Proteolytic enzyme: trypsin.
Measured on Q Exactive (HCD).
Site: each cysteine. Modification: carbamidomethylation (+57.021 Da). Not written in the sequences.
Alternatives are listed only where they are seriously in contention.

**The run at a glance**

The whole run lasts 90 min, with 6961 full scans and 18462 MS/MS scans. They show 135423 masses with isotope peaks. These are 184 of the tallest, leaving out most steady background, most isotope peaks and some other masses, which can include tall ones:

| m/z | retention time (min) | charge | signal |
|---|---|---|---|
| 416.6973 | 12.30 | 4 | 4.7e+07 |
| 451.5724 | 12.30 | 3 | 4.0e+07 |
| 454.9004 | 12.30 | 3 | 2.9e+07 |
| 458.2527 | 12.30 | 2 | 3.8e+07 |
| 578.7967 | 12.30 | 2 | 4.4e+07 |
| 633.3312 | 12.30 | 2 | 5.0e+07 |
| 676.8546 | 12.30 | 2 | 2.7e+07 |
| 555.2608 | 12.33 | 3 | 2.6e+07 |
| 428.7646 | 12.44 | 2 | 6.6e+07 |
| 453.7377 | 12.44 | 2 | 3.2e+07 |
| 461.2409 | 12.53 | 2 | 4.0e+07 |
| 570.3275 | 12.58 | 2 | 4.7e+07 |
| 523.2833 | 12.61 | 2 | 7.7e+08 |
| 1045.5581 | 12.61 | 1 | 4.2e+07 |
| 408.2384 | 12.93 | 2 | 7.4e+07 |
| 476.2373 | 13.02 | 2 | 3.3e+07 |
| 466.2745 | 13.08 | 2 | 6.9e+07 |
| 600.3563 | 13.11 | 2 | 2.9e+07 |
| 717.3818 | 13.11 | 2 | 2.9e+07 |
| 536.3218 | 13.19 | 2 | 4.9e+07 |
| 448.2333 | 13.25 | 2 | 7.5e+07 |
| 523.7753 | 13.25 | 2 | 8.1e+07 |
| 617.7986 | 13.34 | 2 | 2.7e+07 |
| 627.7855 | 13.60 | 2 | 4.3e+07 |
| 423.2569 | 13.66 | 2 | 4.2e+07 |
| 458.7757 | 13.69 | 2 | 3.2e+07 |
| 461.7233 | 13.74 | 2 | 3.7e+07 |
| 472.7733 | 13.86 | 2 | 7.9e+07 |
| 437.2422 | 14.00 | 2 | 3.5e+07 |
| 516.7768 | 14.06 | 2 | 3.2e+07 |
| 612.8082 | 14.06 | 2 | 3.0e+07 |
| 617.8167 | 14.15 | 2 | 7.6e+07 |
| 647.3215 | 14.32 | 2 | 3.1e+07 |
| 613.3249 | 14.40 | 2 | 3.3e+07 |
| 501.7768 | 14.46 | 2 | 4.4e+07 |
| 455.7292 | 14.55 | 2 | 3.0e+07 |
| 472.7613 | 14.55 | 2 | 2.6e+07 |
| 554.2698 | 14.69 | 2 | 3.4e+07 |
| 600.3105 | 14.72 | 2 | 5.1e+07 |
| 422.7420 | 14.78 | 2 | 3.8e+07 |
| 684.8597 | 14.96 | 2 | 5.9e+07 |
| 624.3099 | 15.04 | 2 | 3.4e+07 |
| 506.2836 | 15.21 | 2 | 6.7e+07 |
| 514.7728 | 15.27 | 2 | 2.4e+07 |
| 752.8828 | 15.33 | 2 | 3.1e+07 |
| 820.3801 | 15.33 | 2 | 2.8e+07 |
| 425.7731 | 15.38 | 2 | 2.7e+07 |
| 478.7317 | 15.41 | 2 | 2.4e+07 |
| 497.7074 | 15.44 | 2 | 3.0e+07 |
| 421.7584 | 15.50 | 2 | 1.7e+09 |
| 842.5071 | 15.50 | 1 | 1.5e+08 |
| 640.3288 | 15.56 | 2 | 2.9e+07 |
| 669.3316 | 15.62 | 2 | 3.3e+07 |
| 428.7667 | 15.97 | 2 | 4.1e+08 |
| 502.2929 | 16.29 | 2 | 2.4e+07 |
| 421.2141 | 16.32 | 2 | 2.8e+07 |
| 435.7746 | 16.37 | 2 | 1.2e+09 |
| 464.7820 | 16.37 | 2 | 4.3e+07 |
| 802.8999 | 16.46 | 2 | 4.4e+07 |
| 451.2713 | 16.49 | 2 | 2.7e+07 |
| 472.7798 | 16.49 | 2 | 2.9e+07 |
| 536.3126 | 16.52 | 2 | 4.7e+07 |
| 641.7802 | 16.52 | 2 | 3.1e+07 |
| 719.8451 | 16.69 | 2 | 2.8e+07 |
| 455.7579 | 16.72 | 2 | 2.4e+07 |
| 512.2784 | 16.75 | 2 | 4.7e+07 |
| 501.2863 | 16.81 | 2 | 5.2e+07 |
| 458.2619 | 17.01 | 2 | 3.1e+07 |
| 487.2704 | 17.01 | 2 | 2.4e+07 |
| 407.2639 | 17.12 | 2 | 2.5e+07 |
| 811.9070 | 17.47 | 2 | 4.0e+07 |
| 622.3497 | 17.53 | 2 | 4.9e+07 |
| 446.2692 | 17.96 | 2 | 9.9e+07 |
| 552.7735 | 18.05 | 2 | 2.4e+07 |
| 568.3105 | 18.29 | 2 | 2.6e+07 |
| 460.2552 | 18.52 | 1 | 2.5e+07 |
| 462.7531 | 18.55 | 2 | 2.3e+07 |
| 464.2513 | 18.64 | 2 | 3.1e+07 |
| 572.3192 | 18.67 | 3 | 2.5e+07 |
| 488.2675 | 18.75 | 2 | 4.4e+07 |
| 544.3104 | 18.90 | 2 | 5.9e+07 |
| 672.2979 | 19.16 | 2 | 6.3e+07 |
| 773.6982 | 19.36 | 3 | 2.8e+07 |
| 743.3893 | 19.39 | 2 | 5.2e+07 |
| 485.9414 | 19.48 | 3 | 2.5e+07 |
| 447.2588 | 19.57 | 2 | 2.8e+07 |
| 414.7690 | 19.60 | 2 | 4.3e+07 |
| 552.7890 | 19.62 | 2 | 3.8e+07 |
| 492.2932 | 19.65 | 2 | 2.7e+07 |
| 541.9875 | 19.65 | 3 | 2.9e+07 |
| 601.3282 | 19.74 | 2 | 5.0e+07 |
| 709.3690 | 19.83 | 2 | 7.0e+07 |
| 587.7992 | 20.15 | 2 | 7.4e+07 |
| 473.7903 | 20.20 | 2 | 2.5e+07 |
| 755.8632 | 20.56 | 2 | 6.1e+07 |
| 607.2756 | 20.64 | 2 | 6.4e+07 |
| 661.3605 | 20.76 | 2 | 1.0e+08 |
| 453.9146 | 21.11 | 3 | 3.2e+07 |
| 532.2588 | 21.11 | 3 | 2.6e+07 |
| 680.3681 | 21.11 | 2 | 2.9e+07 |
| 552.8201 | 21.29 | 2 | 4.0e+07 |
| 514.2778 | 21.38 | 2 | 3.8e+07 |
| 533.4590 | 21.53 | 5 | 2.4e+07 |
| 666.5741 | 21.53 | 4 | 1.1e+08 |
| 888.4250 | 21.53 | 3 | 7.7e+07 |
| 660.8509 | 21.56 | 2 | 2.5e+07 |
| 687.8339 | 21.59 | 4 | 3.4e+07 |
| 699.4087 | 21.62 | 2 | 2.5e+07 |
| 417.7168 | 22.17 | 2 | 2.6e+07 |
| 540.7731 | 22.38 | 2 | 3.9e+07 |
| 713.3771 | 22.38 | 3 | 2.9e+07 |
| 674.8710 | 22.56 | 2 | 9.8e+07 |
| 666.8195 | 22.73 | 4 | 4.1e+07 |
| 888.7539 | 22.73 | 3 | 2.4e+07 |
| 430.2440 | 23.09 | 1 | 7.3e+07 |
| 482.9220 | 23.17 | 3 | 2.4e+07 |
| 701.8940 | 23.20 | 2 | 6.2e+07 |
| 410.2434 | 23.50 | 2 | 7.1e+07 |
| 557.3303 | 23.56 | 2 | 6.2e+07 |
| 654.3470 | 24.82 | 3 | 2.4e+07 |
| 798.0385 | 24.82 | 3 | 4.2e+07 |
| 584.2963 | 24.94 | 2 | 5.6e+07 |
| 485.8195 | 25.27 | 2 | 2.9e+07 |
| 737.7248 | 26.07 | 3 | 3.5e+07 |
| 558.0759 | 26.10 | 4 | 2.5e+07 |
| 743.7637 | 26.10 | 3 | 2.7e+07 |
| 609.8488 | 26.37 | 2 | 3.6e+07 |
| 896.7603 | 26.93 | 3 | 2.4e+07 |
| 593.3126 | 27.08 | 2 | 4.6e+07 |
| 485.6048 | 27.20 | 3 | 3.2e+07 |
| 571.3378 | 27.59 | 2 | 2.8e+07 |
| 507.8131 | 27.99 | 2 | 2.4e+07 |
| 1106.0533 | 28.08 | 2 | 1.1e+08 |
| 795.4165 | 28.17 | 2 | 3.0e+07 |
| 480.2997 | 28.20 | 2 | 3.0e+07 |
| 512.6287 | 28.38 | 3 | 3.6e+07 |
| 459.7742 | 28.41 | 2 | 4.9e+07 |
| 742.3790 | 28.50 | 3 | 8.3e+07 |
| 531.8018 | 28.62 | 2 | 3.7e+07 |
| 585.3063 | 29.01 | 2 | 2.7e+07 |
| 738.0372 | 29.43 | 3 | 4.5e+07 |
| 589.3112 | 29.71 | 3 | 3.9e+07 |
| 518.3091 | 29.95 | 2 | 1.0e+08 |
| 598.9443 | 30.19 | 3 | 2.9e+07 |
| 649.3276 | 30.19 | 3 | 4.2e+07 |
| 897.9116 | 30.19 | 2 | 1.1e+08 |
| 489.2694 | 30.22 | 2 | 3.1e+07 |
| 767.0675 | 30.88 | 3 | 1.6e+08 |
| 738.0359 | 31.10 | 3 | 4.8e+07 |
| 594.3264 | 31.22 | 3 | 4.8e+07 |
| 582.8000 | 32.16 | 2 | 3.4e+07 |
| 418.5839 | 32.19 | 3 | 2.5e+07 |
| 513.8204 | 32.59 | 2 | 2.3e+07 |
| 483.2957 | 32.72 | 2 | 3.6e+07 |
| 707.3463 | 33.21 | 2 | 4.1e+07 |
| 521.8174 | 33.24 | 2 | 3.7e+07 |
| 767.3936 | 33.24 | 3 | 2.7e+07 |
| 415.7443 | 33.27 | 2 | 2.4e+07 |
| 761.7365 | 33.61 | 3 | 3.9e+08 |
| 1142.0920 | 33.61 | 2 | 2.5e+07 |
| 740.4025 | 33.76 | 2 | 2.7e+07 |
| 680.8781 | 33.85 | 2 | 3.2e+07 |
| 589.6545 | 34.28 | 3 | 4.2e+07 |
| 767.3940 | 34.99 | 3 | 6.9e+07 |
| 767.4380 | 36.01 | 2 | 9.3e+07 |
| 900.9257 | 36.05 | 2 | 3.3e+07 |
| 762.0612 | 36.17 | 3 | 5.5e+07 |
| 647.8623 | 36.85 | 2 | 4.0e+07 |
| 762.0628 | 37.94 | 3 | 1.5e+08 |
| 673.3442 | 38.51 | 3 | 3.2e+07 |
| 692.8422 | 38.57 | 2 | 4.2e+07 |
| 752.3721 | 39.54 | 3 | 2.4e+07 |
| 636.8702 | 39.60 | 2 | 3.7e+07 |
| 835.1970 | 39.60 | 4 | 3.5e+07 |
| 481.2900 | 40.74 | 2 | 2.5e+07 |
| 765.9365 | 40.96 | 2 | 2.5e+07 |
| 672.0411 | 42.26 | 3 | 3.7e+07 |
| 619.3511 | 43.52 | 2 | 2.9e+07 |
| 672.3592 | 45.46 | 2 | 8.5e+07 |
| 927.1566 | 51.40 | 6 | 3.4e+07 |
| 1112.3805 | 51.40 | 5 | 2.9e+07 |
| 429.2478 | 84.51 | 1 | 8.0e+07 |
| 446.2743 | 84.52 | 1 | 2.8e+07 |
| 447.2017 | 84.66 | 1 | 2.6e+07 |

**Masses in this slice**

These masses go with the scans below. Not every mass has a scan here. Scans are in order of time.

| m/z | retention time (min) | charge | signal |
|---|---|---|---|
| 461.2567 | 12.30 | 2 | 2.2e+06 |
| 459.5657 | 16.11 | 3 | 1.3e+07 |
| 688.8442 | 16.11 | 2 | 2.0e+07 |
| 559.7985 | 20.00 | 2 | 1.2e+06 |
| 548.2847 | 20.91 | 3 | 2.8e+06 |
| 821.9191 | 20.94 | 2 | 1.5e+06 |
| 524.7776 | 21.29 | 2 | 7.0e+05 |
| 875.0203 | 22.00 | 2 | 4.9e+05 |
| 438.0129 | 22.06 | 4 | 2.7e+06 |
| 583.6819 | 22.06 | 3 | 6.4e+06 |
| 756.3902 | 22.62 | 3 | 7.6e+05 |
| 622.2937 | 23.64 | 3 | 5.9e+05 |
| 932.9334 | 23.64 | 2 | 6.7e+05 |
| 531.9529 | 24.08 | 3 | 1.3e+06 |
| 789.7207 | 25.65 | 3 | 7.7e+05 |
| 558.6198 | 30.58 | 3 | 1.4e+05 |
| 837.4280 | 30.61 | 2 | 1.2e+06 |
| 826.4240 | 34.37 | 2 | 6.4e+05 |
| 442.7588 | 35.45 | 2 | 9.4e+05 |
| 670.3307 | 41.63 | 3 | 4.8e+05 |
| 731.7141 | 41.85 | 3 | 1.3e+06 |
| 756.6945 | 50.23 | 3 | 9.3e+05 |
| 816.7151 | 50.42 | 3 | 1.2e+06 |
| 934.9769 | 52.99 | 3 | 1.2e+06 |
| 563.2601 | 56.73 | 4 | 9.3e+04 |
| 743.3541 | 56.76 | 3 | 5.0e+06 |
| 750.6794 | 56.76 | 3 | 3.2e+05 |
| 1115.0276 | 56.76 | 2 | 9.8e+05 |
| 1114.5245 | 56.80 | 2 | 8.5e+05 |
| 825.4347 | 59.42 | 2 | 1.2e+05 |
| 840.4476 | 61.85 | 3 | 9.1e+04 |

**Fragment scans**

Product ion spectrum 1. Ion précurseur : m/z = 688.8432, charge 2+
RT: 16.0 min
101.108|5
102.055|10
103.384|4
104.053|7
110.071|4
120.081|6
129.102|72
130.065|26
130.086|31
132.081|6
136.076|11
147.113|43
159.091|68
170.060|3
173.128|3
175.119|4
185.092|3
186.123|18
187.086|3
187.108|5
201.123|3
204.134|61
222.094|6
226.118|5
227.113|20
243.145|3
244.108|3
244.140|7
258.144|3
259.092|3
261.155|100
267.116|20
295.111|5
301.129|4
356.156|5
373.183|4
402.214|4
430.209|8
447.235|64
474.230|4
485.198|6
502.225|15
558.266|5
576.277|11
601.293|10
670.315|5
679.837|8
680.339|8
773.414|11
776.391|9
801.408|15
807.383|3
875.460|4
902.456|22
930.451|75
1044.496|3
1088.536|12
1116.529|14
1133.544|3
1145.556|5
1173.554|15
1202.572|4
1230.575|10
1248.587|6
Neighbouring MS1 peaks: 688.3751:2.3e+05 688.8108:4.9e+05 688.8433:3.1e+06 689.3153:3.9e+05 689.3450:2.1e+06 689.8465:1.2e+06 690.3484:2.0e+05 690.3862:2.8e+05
Suggested sequence: SREEVSLEWGGK (prob. 99%)
Interpreted peaks: imm. K (101.108), imm. E (102.055), y1-H2O (129.102), y1-NH3 (130.086), y1 (147.113), imm. W (159.091), internal-SL-CO (173.128), y2-H2O (186.123), y2-NH3 (187.108), internal-SL (201.123), y2 (204.134), b2-NH3 (227.113), y3-H2O (243.145), internal-WG (244.108), b2 (244.140), internal-EE (259.092), y3 (261.155), internal-WGG (301.129), b3-NH3 (356.156), b3 (373.183), y4-NH3 (430.209), y4 (447.235), a4 (474.230), b4-NH3 (485.198), b4 (502.225), y5-H2O (558.266), y5 (576.277), b5 (601.293), b6-H2O (670.315), parent-H2O 2+ (679.837), parent-H2O 2+ M+1 (680.339), a7 (773.414), y7 (776.391), b7 (801.408), y8 (875.460), a8 (902.456), b8 (930.451), a9 (1088.536), b9 (1116.529), y10 (1133.544), a10 (1145.556), b10 (1173.554), a11 (1202.572), b11 (1230.575)

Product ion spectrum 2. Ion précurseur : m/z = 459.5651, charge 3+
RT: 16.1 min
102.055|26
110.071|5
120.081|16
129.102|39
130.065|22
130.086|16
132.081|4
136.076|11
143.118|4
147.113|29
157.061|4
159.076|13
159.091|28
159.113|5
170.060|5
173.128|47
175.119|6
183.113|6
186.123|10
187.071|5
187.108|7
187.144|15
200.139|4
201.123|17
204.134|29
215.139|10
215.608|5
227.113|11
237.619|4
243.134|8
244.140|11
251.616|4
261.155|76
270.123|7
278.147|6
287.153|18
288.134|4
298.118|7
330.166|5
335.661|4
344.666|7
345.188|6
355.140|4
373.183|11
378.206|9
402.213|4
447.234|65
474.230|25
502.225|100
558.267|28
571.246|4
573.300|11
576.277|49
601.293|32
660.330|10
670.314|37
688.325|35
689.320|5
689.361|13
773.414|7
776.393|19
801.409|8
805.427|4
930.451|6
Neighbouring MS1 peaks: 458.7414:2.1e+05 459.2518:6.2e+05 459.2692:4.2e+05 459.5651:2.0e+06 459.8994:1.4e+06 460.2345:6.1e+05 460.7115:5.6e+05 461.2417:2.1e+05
The same neutral mass as scan 1, in a different charge state and at about the same time. Shared peaks include that scan's b7, b8, y1, y2, y3, y4, y5 and y7.
Suggested sequence: SREEVSLEWGGK (prob. 99%)
Interpreted peaks: imm. E (102.055), y1-H2O (129.102), y1-NH3 (130.086), y1 (147.113), imm. W (159.091), internal-SL-CO (173.128), internal-SL-H2O (183.113), y2-H2O (186.123), y2-NH3 (187.108), internal-SL (201.123), y2 (204.134), internal-LE-CO (215.139), y4-NH3 2+ (215.608), b2-NH3 (227.113), internal-LE (243.134), b2 (244.140), b4 2+ (251.616), y3 (261.155), internal-SLE (330.166), b6-H2O 2+ (335.661), b6 2+ (344.666), y6 2+ (345.188), b3 (373.183), y4 (447.234), a4 (474.230), b4 (502.225), y5-H2O (558.267), a5 (573.300), y5 (576.277), b5 (601.293), a6 (660.330), b6-H2O (670.314), b6 (688.325), y6 (689.361), a7 (773.414), y7 (776.393), b7 (801.409), b8 (930.451)

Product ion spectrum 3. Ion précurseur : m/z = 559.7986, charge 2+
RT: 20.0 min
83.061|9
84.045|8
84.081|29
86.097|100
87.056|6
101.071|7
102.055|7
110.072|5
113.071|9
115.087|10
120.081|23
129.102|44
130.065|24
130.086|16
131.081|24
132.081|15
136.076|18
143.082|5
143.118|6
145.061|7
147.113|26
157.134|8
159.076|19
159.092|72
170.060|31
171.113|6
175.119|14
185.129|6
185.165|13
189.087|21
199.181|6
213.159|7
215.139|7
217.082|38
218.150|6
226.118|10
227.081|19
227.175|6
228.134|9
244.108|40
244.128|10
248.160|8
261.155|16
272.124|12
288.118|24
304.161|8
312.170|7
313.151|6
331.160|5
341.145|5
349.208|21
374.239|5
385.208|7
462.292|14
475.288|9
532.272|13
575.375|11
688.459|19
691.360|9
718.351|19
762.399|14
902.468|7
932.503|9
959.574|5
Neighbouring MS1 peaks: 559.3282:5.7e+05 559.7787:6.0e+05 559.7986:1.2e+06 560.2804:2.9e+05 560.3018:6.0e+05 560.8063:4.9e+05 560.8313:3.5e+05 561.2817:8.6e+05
Suggested sequence: WGIASETLNK (prob. 99%)
Interpreted peaks: imm. E-H2O (84.045), imm. K-NH3 (84.081), imm. L/I (86.097), imm. N (87.056), imm. E (102.055), y1-H2O (129.102), y1-NH3 (130.086), y1 (147.113), imm. W (159.092), b2 (244.108), y2-NH3 (244.128), y2 (261.155), internal-ASE (288.118), y3 (374.239), y4 (475.288), y6 (691.360), y7 (762.399), y9 (932.503)

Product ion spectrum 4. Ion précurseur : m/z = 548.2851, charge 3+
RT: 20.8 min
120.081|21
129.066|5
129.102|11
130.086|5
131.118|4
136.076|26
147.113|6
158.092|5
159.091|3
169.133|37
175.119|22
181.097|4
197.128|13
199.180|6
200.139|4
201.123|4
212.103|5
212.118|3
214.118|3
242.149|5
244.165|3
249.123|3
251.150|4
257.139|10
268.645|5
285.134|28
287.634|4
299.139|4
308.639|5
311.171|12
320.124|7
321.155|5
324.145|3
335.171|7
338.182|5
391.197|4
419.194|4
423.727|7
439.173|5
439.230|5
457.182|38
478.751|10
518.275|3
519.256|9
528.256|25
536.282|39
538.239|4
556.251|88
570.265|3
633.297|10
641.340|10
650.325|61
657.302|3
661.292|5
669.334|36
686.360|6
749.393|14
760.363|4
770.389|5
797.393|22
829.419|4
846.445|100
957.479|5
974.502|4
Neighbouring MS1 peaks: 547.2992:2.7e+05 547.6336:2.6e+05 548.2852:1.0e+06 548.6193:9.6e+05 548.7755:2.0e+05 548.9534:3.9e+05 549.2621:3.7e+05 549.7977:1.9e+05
Suggested sequence: HFGDVLQPVNPTYR (prob. 99%)
Interpreted peaks: imm. F (120.081), imm. Y (136.076), y1-NH3 (158.092), internal-PV-CO (169.133), y1 (175.119), internal-PV (197.128), internal-NP (212.103), internal-VN (214.118), internal-LQ (242.149), a2 (257.139), y4 2+ (268.645), b2 (285.134), internal-PVN (311.171), internal-FGD (320.124), y2-NH3 (321.155), b3-H2O (324.145), b6 2+ (335.171), y2 (338.182), internal-FGDV (419.194), y7 2+ (423.727), b4-H2O (439.173), y3 (439.230), b4 (457.182), y8-H2O 2+ (478.751), y4-H2O (518.275), y4-NH3 (519.256), a5 (528.256), y4 (536.282), b5-H2O (538.239), b5 (556.251), y5-NH3 (633.297), a6 (641.340), y5 (650.325), b6 (669.334), y6 (749.393), b7 (797.393), y7-NH3 (829.419), y7 (846.445), y8-NH3 (957.479), y8 (974.502)

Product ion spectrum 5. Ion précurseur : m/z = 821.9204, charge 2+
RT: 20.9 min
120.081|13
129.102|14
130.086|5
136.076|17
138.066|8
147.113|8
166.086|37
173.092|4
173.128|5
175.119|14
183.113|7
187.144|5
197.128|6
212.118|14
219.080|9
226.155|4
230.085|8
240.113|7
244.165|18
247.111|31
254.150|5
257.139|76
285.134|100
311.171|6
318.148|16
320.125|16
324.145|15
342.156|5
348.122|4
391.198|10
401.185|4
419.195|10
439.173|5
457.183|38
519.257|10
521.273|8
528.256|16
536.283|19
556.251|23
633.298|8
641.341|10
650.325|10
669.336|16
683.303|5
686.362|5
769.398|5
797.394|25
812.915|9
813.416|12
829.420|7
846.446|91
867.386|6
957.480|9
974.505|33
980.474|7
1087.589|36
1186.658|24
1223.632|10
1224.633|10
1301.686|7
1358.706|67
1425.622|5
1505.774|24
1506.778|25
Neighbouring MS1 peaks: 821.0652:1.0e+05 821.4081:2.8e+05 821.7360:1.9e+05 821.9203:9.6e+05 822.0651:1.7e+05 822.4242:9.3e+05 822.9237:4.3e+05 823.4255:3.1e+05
Same neutral mass as scan 4, in a different charge state and at about the same time. Shared peaks include that scan's b5, b6, b7, y1, y4, y5, y7 and y8.
Suggested sequence: HFGDVLQPVNPTYR (prob. 99%)
Interpreted peaks: imm. F (120.081), imm. Y (136.076), y1 (175.119), internal-PV (197.128), a2 (257.139), b2 (285.134), internal-PVN (311.171), internal-FGD (320.125), b3-H2O (324.145), b3 (342.156), internal-FGDV (419.195), b4-H2O (439.173), b4 (457.183), y4-NH3 (519.257), a5 (528.256), y4 (536.283), b5 (556.251), y5-NH3 (633.298), a6 (641.341), y5 (650.325), b6 (669.336), a7 (769.398), b7 (797.394), parent-H2O 2+ (812.915), parent-H2O 2+ M+1 (813.416), y7-NH3 (829.420), y7 (846.446), y8-NH3 (957.480), y8 (974.505), y9 (1087.589), y10 (1186.658), y11 (1301.686), y12 (1358.706), y13 (1505.774), y13 M+1 (1506.778)

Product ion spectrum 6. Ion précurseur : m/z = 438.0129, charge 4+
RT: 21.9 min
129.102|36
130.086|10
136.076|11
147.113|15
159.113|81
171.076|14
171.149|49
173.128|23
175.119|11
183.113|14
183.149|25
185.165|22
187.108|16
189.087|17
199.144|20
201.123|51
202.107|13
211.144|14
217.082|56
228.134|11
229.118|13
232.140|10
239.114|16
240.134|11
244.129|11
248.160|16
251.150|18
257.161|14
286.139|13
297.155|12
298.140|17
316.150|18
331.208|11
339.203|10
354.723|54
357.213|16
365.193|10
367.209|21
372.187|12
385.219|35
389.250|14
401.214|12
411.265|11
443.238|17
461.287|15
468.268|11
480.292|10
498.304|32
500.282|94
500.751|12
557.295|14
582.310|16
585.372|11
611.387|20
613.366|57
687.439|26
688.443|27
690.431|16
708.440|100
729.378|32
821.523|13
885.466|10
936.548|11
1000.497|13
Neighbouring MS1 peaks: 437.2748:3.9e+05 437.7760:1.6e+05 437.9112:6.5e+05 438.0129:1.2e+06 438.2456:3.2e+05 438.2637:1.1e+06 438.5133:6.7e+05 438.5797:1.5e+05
Suggested sequence: KQSGVIVTDLPILHTK (prob. 99%)
Interpreted peaks: y1-H2O (129.102), y1-NH3 (130.086), y1 (147.113), b2-NH3 (240.134), internal-SGV (244.129), y2 (248.160), b2 (257.161), internal-VTD-H2O (298.140), internal-VTD (316.150), y6 2+ (354.723), internal-SGVI (357.213), y3-H2O (367.209), internal-QSGV (372.187), y3 (385.219), b4 (401.214), y7 2+ (411.265), internal-PILH (461.287), y4-H2O (480.292), y4 (498.304), b5 (500.282), a6 (585.372), y5 (611.387), b6 (613.366), y6-H2O (690.431), y6 (708.440), y7 (821.523), y8 (936.548)

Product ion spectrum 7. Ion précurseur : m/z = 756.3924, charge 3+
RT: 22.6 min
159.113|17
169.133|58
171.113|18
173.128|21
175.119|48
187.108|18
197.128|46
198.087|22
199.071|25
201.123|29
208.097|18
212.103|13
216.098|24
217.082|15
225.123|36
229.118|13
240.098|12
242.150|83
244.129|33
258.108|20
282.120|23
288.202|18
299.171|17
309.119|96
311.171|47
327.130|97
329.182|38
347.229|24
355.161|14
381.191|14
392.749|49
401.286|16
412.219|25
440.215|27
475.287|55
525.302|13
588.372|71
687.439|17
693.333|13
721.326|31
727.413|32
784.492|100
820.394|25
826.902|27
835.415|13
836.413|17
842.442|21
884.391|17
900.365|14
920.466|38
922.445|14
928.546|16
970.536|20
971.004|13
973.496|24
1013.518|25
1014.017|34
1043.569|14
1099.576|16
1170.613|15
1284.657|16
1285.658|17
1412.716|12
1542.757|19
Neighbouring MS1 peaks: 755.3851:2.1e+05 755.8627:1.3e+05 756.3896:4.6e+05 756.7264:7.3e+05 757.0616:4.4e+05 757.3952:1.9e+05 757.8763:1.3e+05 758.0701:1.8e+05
Suggested sequence: IQSVGIQEQNAEKDYYIIR (prob. 99%)
Interpreted peaks: y1 (175.119), b2-NH3 (225.123), b2 (242.150), internal-SVG (244.129), y2 (288.202), internal-GIQ (299.171), b3-H2O (311.171), b3 (329.182), y3 (401.286), internal-YYI (440.215), y5 (727.413), y13-NH3 2+ (826.902), y13 2+ (835.415), y6 (842.442), y15 2+ (920.466), y7 (970.536), y17 2+ (1013.518), y17 2+ M+1 (1014.017), y8 (1099.576), y9 (1170.613), y10 (1284.657), y10 M+1 (1285.658), y11 (1412.716)

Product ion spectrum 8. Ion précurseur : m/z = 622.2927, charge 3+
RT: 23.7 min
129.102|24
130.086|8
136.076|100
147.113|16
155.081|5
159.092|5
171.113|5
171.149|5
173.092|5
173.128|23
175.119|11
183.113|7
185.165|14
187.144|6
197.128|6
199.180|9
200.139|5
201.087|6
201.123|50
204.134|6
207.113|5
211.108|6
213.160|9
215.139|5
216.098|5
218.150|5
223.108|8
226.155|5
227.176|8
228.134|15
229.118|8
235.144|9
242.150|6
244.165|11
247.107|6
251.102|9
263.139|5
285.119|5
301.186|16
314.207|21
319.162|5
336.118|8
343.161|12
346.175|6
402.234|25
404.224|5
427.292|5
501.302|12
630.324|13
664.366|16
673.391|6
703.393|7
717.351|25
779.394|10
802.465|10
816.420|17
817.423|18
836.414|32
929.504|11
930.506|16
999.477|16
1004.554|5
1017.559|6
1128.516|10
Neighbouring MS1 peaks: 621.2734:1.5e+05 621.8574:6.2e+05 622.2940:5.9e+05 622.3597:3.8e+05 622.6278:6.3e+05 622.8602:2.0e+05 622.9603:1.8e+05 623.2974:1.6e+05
Suggested sequence: YSISNTAEYGDYVTGPK (prob. 99%)
Interpreted peaks: y1-H2O (129.102), y1-NH3 (130.086), imm. Y (136.076), y1 (147.113), a2 (223.108), y2-H2O (226.155), y5-H2O 2+ (242.150), y2 (244.165), b2 (251.102), y3 (301.186), internal-YGD (336.118), b3-H2O (346.175), y4 (402.234), y5 (501.302), y6 (664.366), y7 (779.394), y8 (836.414), y9 (999.477), y10 (1128.516)

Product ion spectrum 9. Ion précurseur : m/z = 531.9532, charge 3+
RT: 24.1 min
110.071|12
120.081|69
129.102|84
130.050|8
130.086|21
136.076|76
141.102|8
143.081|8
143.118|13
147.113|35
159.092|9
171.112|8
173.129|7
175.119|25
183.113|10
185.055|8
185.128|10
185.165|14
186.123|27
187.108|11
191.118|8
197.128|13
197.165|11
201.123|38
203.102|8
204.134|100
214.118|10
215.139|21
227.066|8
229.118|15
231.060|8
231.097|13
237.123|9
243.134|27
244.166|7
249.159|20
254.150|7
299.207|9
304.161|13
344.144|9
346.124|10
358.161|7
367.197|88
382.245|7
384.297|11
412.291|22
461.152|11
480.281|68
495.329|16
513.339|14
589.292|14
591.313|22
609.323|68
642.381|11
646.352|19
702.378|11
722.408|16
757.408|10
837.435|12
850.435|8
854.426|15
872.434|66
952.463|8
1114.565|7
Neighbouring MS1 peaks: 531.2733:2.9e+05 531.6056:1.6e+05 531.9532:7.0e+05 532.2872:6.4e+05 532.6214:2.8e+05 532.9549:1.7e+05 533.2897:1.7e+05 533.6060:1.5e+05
Suggested sequence: KIGLTEDDLELYGK (prob. 99%)
Interpreted peaks: y1-H2O (129.102), y1-NH3 (130.086), imm. Y (136.076), b3-H2O 2+ (141.102), internal-IG-CO (143.118), y1 (147.113), internal-IG (171.112), y2-H2O (186.123), y2-NH3 (187.108), internal-LT-H2O (197.128), internal-DL-CO (201.123), internal-TE-CO (203.102), y2 (204.134), internal-LT (215.139), internal-DL (229.118), internal-DD (231.060), internal-TE (231.097), internal-LE (243.134), b3 (299.207), internal-DDL (344.144), internal-TED (346.124), internal-DLE (358.161), y3 (367.197), a4 (384.297), b4 (412.291), internal-TEDD (461.152), y4 (480.281), b5-H2O (495.329), b5 (513.339), y5-H2O (591.313), y5 (609.323), b6 (642.381), y6 (722.408), b7 (757.408), y7 (837.435), b8-H2O (854.426), b8 (872.434), y8 (952.463), b10 (1114.565)

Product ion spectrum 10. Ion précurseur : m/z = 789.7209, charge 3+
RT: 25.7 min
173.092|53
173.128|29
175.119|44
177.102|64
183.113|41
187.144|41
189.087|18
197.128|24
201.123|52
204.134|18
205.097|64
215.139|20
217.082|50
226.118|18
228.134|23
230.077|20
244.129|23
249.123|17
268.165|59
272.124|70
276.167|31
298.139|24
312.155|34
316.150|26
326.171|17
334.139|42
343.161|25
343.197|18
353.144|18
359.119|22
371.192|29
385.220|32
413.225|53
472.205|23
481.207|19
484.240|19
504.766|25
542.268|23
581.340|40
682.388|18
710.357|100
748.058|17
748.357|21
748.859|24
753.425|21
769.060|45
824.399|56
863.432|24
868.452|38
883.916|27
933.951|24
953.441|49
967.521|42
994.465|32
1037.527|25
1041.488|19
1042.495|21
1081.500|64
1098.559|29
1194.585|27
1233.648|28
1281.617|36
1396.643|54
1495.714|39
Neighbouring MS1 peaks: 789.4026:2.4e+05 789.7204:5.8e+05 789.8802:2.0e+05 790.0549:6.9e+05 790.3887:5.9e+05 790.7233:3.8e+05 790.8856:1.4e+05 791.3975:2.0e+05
Suggested sequence: ATISEVDGVIDSIQENPADHTR (prob. 90%)
Interpreted peaks: b2 (173.092), y1 (175.119), b3-H2O (268.165), y2 (276.167), y3 (413.225), b5-H2O (484.240), y13 2+ (748.357), y13 2+ M+1 (748.859), y16 2+ (883.916), y19 2+ (1041.488), y13 (1495.714)

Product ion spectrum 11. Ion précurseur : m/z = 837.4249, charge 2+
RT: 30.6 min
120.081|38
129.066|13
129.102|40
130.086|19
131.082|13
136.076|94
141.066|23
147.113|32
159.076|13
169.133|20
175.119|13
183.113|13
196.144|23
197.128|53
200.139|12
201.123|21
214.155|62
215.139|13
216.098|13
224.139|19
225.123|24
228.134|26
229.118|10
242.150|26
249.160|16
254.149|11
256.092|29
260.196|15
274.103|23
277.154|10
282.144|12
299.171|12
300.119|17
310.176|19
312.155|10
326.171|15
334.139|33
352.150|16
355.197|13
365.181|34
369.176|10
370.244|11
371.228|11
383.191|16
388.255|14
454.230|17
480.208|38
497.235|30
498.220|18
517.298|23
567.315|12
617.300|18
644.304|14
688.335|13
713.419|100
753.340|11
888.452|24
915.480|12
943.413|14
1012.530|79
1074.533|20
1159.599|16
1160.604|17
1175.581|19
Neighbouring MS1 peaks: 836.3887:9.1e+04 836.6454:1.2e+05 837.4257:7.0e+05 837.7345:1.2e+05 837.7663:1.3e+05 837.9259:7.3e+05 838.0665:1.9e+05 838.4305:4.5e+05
Suggested sequence: QLGTDFPSDPVEQLK (prob. 99%)
Interpreted peaks: imm. F (120.081), y1-H2O (129.102), y1-NH3 (130.086), internal-GT-CO (131.082), internal-GT-H2O (141.066), y1 (147.113), internal-GT (159.076), internal-PV-CO (169.133), internal-PV (197.128), internal-VE-CO (201.123), a2 (214.155), b2-H2O (224.139), b2-NH3 (225.123), internal-VE (229.118), b2 (242.150), internal-GTD-H2O (256.092), y2 (260.196), internal-GTD (274.103), b3-NH3 (282.144), b3 (299.171), internal-PSD (300.119), internal-DPV (312.155), internal-PVE (326.171), y3-H2O (370.244), y3-NH3 (371.228), b4-NH3 (383.191), y3 (388.255), internal-PVEQ (454.230), b5-H2O (497.235), b5-NH3 (498.220), y4 (517.298), internal-PVEQL (567.315), b6-H2O (644.304), y12 2+ (688.335), y6 (713.419), y8 (915.480), b9-H2O (943.413), y9 (1012.530), y10 (1159.599), y10 M+1 (1160.604)

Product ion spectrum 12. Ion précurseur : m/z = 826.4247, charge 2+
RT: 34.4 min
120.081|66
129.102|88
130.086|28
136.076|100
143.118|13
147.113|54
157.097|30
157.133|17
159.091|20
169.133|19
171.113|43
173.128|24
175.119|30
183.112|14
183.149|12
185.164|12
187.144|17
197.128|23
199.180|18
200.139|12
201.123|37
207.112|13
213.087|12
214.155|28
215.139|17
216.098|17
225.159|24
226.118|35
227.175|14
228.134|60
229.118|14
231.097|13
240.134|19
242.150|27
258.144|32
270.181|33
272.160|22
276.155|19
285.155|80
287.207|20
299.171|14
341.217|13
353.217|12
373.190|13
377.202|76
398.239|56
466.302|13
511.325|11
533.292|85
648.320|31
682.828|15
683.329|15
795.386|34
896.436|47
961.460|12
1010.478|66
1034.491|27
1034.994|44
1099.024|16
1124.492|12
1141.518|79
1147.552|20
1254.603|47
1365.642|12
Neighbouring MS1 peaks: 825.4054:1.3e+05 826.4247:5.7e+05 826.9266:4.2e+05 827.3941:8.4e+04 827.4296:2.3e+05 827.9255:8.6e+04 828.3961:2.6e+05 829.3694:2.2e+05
Suggested sequence: GIGGIIMIDFIDMEK (prob. 95%)
Interpreted peaks: imm. F (120.081), y1-H2O (129.102), y1-NH3 (130.086), a2 (143.118), y1 (147.113), b2 (171.113), a3 (200.139), b3 (228.134), y2-H2O (258.144), y2 (276.155), b4 (285.155), internal-IGGI (341.217), b5 (398.239), b6 (511.325), y8 (1010.478), y9-NH3 (1124.492), y9 (1141.518), y10 (1254.603)

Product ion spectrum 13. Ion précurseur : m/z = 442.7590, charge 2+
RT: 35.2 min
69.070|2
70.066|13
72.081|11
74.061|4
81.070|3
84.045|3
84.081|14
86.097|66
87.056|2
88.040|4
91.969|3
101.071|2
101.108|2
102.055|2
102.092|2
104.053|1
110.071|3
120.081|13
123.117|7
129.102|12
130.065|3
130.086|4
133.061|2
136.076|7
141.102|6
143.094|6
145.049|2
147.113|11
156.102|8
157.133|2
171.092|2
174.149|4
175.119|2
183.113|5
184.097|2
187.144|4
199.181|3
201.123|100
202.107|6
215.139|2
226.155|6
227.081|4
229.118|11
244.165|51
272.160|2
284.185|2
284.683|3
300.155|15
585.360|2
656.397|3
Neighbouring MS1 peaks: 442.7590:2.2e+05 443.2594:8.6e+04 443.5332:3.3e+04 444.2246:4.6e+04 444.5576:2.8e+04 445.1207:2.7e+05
Suggested sequence: unassigned

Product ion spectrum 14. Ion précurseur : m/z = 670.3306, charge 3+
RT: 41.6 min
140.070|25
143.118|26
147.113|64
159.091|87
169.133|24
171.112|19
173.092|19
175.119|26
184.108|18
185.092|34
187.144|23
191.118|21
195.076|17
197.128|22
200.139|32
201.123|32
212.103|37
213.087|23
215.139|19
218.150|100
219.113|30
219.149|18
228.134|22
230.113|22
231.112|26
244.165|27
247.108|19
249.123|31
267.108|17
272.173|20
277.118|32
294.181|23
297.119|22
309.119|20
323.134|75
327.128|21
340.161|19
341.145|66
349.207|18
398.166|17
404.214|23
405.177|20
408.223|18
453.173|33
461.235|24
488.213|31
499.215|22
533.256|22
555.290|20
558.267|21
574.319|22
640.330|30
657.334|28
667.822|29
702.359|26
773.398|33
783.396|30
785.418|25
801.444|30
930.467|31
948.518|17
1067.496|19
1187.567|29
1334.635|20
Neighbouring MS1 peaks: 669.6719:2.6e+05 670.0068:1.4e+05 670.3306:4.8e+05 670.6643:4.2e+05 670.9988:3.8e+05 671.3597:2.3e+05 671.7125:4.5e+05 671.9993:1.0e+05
Suggested sequence: QTQFAVFEQFIHEADAK (prob. 99%)
Interpreted peaks: y1 (147.113), y2-H2O (200.139), y2-NH3 (201.123), b2-H2O (212.103), b2-NH3 (213.087), y2 (218.150), b2 (230.113), b3-H2O (340.161), b3-NH3 (341.145), y4 (404.214), internal-FEQ (405.177), internal-HEAD (453.173), b4-NH3 (488.213), y5 (533.256), b5-H2O (558.267), b6-H2O (657.334), y11 2+ (667.822), y7 (783.396), y8 (930.467), y10 (1187.567), y11 (1334.635)

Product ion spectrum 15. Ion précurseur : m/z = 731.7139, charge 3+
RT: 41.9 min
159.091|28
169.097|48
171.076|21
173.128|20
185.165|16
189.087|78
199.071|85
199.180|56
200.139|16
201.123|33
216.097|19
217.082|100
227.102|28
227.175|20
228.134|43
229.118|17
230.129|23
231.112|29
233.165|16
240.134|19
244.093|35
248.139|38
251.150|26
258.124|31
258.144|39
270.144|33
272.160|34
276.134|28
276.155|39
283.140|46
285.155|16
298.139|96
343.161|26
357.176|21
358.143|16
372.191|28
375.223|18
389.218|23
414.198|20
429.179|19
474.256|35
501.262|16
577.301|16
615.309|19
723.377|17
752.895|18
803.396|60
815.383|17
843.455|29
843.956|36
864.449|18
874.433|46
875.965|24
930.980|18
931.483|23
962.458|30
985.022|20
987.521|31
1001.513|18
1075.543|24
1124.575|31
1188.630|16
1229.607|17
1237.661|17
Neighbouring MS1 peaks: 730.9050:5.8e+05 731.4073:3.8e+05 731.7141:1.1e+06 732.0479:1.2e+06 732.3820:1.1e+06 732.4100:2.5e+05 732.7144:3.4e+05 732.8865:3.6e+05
Suggested sequence: DTVQDIQGVIHLAPEMAVEK (prob. 90%)
Interpreted peaks: a2 (189.087), b2-H2O (199.071), b2 (217.082), y2-H2O (258.144), y2 (276.155), internal-QGV (285.155), b3-H2O (298.139), internal-VQD (343.161), internal-QDI (357.176), internal-PEM (358.143), y3 (375.223), internal-DIQG (414.198), internal-APEM (429.179), y5 (577.301), y14-NH3 2+ (752.895), y7 (803.396), y8 (874.433), y17-NH3 2+ (930.980), y17-NH3 2+ M+1 (931.483), y9 (987.521), y10 (1124.575), y11 (1237.661)

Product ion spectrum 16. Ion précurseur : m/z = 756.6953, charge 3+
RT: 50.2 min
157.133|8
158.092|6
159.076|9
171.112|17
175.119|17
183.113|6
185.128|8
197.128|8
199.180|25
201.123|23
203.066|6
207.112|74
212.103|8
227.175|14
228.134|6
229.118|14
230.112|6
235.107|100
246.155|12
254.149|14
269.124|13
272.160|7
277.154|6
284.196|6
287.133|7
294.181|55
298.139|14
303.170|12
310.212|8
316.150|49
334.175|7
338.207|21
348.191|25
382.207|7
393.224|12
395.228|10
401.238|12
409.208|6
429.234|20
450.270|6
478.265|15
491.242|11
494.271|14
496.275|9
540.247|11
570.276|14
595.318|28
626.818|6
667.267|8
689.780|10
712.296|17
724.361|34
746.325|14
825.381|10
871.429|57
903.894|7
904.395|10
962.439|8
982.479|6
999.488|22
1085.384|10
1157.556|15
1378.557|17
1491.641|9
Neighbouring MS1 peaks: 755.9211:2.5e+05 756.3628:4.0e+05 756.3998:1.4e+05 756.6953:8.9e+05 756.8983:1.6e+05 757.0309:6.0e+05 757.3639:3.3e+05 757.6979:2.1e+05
Suggested sequence: YAILSDILGDEDHLGDMDFK as its M+1 isotope (prob. 99%)
Interpreted peaks: a2 (207.112), b2 (235.107), y2-NH3 (277.154), internal-ILG (284.196), y2 (294.181), internal-LSD-H2O (298.139), internal-LSD (316.150), b3 (348.191), y3 (409.208), internal-ILSD (429.234), y4 (540.247), y12 2+ (689.780), y6 (712.296), y13 2+ (746.325), y7 (825.381), y16 2+ (903.894), y16 2+ M+1 (904.395), y8 (962.439), y12 (1378.557), y13 (1491.641)

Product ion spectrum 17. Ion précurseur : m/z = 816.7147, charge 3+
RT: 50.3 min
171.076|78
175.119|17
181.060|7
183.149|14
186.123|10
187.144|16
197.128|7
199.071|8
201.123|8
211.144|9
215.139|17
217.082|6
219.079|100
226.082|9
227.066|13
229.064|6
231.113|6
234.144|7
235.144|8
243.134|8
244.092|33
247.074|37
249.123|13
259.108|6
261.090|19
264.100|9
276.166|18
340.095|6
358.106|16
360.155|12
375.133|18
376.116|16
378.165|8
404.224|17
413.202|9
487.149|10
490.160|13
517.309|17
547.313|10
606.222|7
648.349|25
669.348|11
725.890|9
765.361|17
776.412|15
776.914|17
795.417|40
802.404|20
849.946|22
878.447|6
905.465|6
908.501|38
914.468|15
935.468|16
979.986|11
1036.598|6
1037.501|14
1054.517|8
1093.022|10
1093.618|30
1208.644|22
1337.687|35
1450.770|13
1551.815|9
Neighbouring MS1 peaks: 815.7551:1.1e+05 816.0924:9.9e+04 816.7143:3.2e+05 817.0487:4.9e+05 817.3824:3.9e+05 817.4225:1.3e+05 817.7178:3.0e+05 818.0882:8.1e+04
Suggested sequence: DMQDMEFTIEDGKLFMLQTR (prob. 99%)
Interpreted peaks: y1 (175.119), internal-GK (186.123), internal-TI-CO (187.144), internal-TI-H2O (197.128), internal-TI (215.139), a2 (219.079), b2-H2O (229.064), internal-FT-H2O (231.113), internal-IE (243.134), internal-QD (244.092), b2 (247.074), internal-FT (249.123), internal-ME (261.090), y2 (276.166), b3-NH3 (358.106), internal-EFT-H2O (360.155), b3 (375.133), internal-DME (376.116), internal-EFT (378.165), y3 (404.224), b4 (490.160), y4 (517.309), y9 2+ (547.313), y5 (648.349), y11 2+ (669.348), y12 2+ (725.890), y13 2+ (776.412), y13 2+ M+1 (776.914), y6 (795.417), y14 2+ (849.946), y15-H2O 2+ (905.465), y7 (908.501), y15 2+ (914.468), y16 2+ (979.986), y8 (1036.598), y17 2+ (1037.501), y18-NH3 2+ (1093.022), y9 (1093.618), y10 (1208.644), y11 (1337.687), y12 (1450.770), y13 (1551.815)

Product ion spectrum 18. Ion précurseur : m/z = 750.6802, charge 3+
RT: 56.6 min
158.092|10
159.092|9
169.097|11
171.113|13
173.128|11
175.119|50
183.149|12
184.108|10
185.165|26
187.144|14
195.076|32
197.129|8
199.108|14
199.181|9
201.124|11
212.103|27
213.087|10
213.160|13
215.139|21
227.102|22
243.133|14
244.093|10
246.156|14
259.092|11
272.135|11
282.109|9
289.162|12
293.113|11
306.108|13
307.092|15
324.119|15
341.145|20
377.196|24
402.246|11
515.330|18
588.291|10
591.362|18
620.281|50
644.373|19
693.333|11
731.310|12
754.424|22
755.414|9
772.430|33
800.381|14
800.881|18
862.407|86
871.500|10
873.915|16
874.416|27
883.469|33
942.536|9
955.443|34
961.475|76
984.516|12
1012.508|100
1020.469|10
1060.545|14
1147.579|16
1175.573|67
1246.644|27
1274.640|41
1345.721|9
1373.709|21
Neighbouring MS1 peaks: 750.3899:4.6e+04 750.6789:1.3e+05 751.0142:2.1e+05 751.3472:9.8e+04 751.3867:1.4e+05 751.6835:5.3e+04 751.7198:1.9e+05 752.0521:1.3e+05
Suggested sequence: NPEYFVDCFNAVQELINR with a sodium ion in place of a proton (+21.982 Da); the site is not settled (prob. 90%)
Interpreted peaks: y1-NH3 (158.092), y1 (175.119), a2 (184.108), b2-NH3 (195.076), b2 (212.103), y2-NH3 (272.135), y2 (289.162), b3-NH3 (324.119), b3 (341.145), y3 (402.246), y4 (515.330), y5 (644.373), y6-H2O (754.424), y6 (772.430), y13 2+ (800.381), y13 2+ M+1 (800.881), y7 (871.500), y14 2+ (873.915), y14 2+ M+1 (874.416), y8 (942.536), y15 2+ (955.443)

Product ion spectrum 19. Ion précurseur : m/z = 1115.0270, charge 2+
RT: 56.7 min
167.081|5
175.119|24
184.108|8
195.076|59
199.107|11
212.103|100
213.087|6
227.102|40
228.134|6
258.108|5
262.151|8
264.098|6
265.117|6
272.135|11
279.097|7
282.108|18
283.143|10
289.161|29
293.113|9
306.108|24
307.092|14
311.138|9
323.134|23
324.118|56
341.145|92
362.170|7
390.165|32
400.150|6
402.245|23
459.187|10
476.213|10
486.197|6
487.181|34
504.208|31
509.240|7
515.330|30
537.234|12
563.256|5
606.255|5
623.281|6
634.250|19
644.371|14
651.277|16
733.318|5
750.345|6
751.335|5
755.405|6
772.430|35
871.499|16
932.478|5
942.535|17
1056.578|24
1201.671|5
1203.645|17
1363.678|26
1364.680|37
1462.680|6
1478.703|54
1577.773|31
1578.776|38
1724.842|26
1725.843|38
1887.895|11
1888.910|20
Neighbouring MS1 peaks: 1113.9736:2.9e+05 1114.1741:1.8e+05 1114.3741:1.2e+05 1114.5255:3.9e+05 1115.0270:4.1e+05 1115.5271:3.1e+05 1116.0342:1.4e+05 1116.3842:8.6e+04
Suggested sequence: NPEYFVDCFNAVQELINR as its M+1 isotope (prob. 99%)
Interpreted peaks: y1 (175.119), a2 (184.108), b2-NH3 (195.076), internal-PE-CO (199.107), b2 (212.103), internal-PE (227.102), internal-VQ (228.134), internal-QE (258.108), internal-EY-CO (265.117), y2-NH3 (272.135), internal-YF-CO (283.143), y2 (289.161), internal-EY (293.113), internal-YF (311.138), b3-H2O (323.134), b3-NH3 (324.118), b3 (341.145), internal-FVD (362.170), internal-PEY (390.165), y3 (402.245), a4 (476.213), b4-H2O (486.197), b4-NH3 (487.181), b4 (504.208), y4 (515.330), internal-PEYF (537.234), a5 (623.281), b5-NH3 (634.250), y5 (644.371), b5 (651.277), b6-NH3 (733.318), b6 (750.345), y6-NH3 (755.405), y6 (772.430), y7 (871.499), y8 (942.535), y9 (1056.578), y10 (1203.645), y11 (1363.678), y11 M+1 (1364.680), y12 (1478.703), y13 (1577.773), y13 M+1 (1578.776), y14 (1724.842), y14 M+1 (1725.843), y15 (1887.895), y15 M+1 (1888.910)

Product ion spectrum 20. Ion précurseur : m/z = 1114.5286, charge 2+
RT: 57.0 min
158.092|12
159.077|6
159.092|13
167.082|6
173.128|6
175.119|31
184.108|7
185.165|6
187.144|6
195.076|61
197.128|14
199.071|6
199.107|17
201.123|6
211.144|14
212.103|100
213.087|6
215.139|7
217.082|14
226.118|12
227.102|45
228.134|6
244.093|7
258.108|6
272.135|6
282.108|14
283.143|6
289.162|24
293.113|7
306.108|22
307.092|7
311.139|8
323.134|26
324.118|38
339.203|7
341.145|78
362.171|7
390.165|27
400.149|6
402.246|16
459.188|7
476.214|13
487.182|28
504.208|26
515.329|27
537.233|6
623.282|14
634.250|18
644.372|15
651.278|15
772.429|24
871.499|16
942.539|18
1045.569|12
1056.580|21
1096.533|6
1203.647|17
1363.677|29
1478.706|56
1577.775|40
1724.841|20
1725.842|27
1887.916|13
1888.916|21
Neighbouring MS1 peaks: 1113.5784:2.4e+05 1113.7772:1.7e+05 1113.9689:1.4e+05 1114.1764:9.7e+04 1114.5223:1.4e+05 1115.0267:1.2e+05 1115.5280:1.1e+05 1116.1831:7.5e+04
Against scan 18, the neutral mass is about 21.98 Da lighter. The peaks in common include that scan's y1, y2, y3, y4, y5, y6, y7 and y8.
Suggested sequence: NPEYFVDCFNAVQELINR (prob. 99%)
Interpreted peaks: y1-NH3 (158.092), y1 (175.119), a2 (184.108), b2-NH3 (195.076), internal-PE-CO (199.107), b2 (212.103), internal-PE (227.102), internal-VQ (228.134), internal-QE (258.108), y2-NH3 (272.135), internal-YF-CO (283.143), y2 (289.162), internal-EY (293.113), internal-YF (311.139), b3-H2O (323.134), b3-NH3 (324.118), b3 (341.145), internal-FVD (362.171), internal-PEY (390.165), y3 (402.246), a4 (476.214), b4-NH3 (487.182), b4 (504.208), y4 (515.329), internal-PEYF (537.233), a5 (623.282), b5-NH3 (634.250), y5 (644.372), b5 (651.278), y6 (772.429), y7 (871.499), y8 (942.539), y9 (1056.580), y10 (1203.647), y11 (1363.677), y12 (1478.706), y13 (1577.775), y14 (1724.841), y14 M+1 (1725.842), y15 (1887.916), y15 M+1 (1888.916)

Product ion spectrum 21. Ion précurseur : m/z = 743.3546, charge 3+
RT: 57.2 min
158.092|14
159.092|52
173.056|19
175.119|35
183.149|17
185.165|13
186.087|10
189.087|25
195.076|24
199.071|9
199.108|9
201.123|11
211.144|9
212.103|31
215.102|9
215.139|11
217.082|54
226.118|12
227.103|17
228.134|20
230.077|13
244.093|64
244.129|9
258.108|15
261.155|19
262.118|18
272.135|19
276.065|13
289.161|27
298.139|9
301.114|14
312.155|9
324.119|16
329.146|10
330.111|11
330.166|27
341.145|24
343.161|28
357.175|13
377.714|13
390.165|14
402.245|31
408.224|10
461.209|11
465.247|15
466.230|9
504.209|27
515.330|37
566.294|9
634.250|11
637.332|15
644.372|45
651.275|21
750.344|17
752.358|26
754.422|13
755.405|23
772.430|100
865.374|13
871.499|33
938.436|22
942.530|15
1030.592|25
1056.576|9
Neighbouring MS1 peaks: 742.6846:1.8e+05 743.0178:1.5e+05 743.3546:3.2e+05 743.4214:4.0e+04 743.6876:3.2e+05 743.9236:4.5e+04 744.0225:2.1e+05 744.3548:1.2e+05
Same neutral mass as scan 20, at another charge and at about the same time. The peaks in common include that scan's y2, y3, y4, y5, y6, y7, y8 and y9.
Suggested sequence: NPEYFVDCFNAVQELINR (prob. 99%)
Interpreted peaks: y1-NH3 (158.092), y1 (175.119), internal-NA (186.087), b2-NH3 (195.076), internal-PE-CO (199.108), b2 (212.103), internal-VD (215.102), internal-PE (227.103), internal-VQ (228.134), internal-QE (258.108), internal-FN (262.118), y2-NH3 (272.135), internal-DC (276.065), y2 (289.161), b3-NH3 (324.119), b3 (341.145), internal-VQE (357.175), y6-H2O 2+ (377.714), internal-PEY (390.165), y3 (402.245), b4 (504.209), y4 (515.330), b5-NH3 (634.250), y5 (644.372), b5 (651.275), b6 (750.344), y6-H2O (754.422), y6-NH3 (755.405), y6 (772.430), b7 (865.374), y7 (871.499), y8 (942.530), y9 (1056.576)

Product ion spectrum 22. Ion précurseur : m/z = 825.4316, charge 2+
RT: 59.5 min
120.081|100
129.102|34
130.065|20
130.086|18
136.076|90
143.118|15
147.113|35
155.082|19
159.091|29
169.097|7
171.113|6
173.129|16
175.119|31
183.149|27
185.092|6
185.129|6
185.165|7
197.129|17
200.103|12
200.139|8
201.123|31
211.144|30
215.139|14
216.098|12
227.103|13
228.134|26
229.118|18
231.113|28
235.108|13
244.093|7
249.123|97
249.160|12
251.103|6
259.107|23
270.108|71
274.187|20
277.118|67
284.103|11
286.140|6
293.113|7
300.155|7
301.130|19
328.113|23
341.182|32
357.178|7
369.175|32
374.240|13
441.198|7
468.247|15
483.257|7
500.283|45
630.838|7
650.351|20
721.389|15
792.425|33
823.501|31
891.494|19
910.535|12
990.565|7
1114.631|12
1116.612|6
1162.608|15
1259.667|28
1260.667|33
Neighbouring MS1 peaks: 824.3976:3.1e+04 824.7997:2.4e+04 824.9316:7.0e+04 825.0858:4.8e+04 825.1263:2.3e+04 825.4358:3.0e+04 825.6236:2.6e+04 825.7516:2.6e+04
Suggested sequence: unassigned

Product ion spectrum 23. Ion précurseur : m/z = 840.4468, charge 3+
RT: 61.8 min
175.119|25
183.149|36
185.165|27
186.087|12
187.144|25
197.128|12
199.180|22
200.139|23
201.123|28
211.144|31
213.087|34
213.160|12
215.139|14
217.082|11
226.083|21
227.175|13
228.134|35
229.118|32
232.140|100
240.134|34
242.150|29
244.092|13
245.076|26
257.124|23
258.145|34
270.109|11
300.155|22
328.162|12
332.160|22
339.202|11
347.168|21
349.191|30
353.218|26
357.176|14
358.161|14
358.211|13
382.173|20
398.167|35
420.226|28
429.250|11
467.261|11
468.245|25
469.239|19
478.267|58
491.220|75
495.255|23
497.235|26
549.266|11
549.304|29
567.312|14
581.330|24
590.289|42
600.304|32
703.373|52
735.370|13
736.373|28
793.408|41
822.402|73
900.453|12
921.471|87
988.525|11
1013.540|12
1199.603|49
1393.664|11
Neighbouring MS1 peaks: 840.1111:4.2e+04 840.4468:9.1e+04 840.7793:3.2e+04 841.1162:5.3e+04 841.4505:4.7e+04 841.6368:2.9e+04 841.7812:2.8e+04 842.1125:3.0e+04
Suggested sequence: EKIDVPLFALDENIVSSVEAMAK as its M+1 isotope (prob. 80%) / EKIDVPLFALDEN[+0.9840]IVSSVEAMAK (prob. 5%)
Either deamidation, or the instrument picked a heavier isotope.
Interpreted peaks, assuming the first: y2-H2O (200.139), y2-NH3 (201.123), b2-H2O (240.134), b2 (258.145), internal-ALD (300.155), y3-NH3 (332.160), y3 (349.191), b3-H2O (353.218), internal-ENI (357.176), internal-LDE (358.161), internal-PLF (358.211), y4 (420.226), internal-PLFA (429.250), b4-H2O (468.245), y5 (549.266), b5-H2O (567.312), y7 (735.370), y7 M+1 (736.373), y8 (822.402), y9 (921.471)

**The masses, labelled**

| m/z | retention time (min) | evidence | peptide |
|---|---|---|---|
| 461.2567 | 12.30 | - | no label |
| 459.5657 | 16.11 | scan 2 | SREEVSLEWGGK |
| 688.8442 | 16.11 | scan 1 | SREEVSLEWGGK |
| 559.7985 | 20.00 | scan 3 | WGIASETLNK |
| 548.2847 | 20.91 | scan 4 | HFGDVLQPVNPTYR |
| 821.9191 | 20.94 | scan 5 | HFGDVLQPVNPTYR |
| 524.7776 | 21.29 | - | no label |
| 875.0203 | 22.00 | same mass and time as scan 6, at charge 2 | KQSGVIVTDLPILHTK |
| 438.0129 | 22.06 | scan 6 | KQSGVIVTDLPILHTK |
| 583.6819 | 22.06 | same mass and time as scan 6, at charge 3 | KQSGVIVTDLPILHTK |
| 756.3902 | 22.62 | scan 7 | IQSVGIQEQNAEKDYYIIR |
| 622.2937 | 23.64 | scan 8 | YSISNTAEYGDYVTGPK |
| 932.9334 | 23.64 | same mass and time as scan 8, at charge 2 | YSISNTAEYGDYVTGPK |
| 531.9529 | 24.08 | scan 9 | KIGLTEDDLELYGK |
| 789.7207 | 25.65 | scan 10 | ATISEVDGVIDSIQENPADHTR |
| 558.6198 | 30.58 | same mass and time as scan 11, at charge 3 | QLGTDFPSDPVEQLK |
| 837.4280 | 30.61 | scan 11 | QLGTDFPSDPVEQLK |
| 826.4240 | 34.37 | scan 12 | GIGGIIMIDFIDMEK |
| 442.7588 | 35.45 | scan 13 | no label |
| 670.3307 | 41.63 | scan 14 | QTQFAVFEQFIHEADAK |
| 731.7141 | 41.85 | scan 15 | DTVQDIQGVIHLAPEMAVEK |
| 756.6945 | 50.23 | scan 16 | YAILSDILGDEDHLGDMDFK as its M+1 isotope |
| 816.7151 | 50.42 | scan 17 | DMQDMEFTIEDGKLFMLQTR |
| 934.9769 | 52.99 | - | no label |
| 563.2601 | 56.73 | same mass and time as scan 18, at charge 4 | NPEYFVDCFNAVQELINR + a sodium ion in place of a proton (+21.982 Da) (site open) |
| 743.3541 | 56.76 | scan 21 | NPEYFVDCFNAVQELINR |
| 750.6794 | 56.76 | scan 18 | NPEYFVDCFNAVQELINR and a sodium ion in place of a proton (+21.982 Da), position not fixed by the fragments |
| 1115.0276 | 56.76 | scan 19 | NPEYFVDCFNAVQELINR as its M+1 isotope |
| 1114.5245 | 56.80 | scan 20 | NPEYFVDCFNAVQELINR |
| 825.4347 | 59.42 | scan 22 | no label |
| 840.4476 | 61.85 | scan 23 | EKIDVPLFALDENIVSSVEAMAK as its M+1 isotope (uncertain) |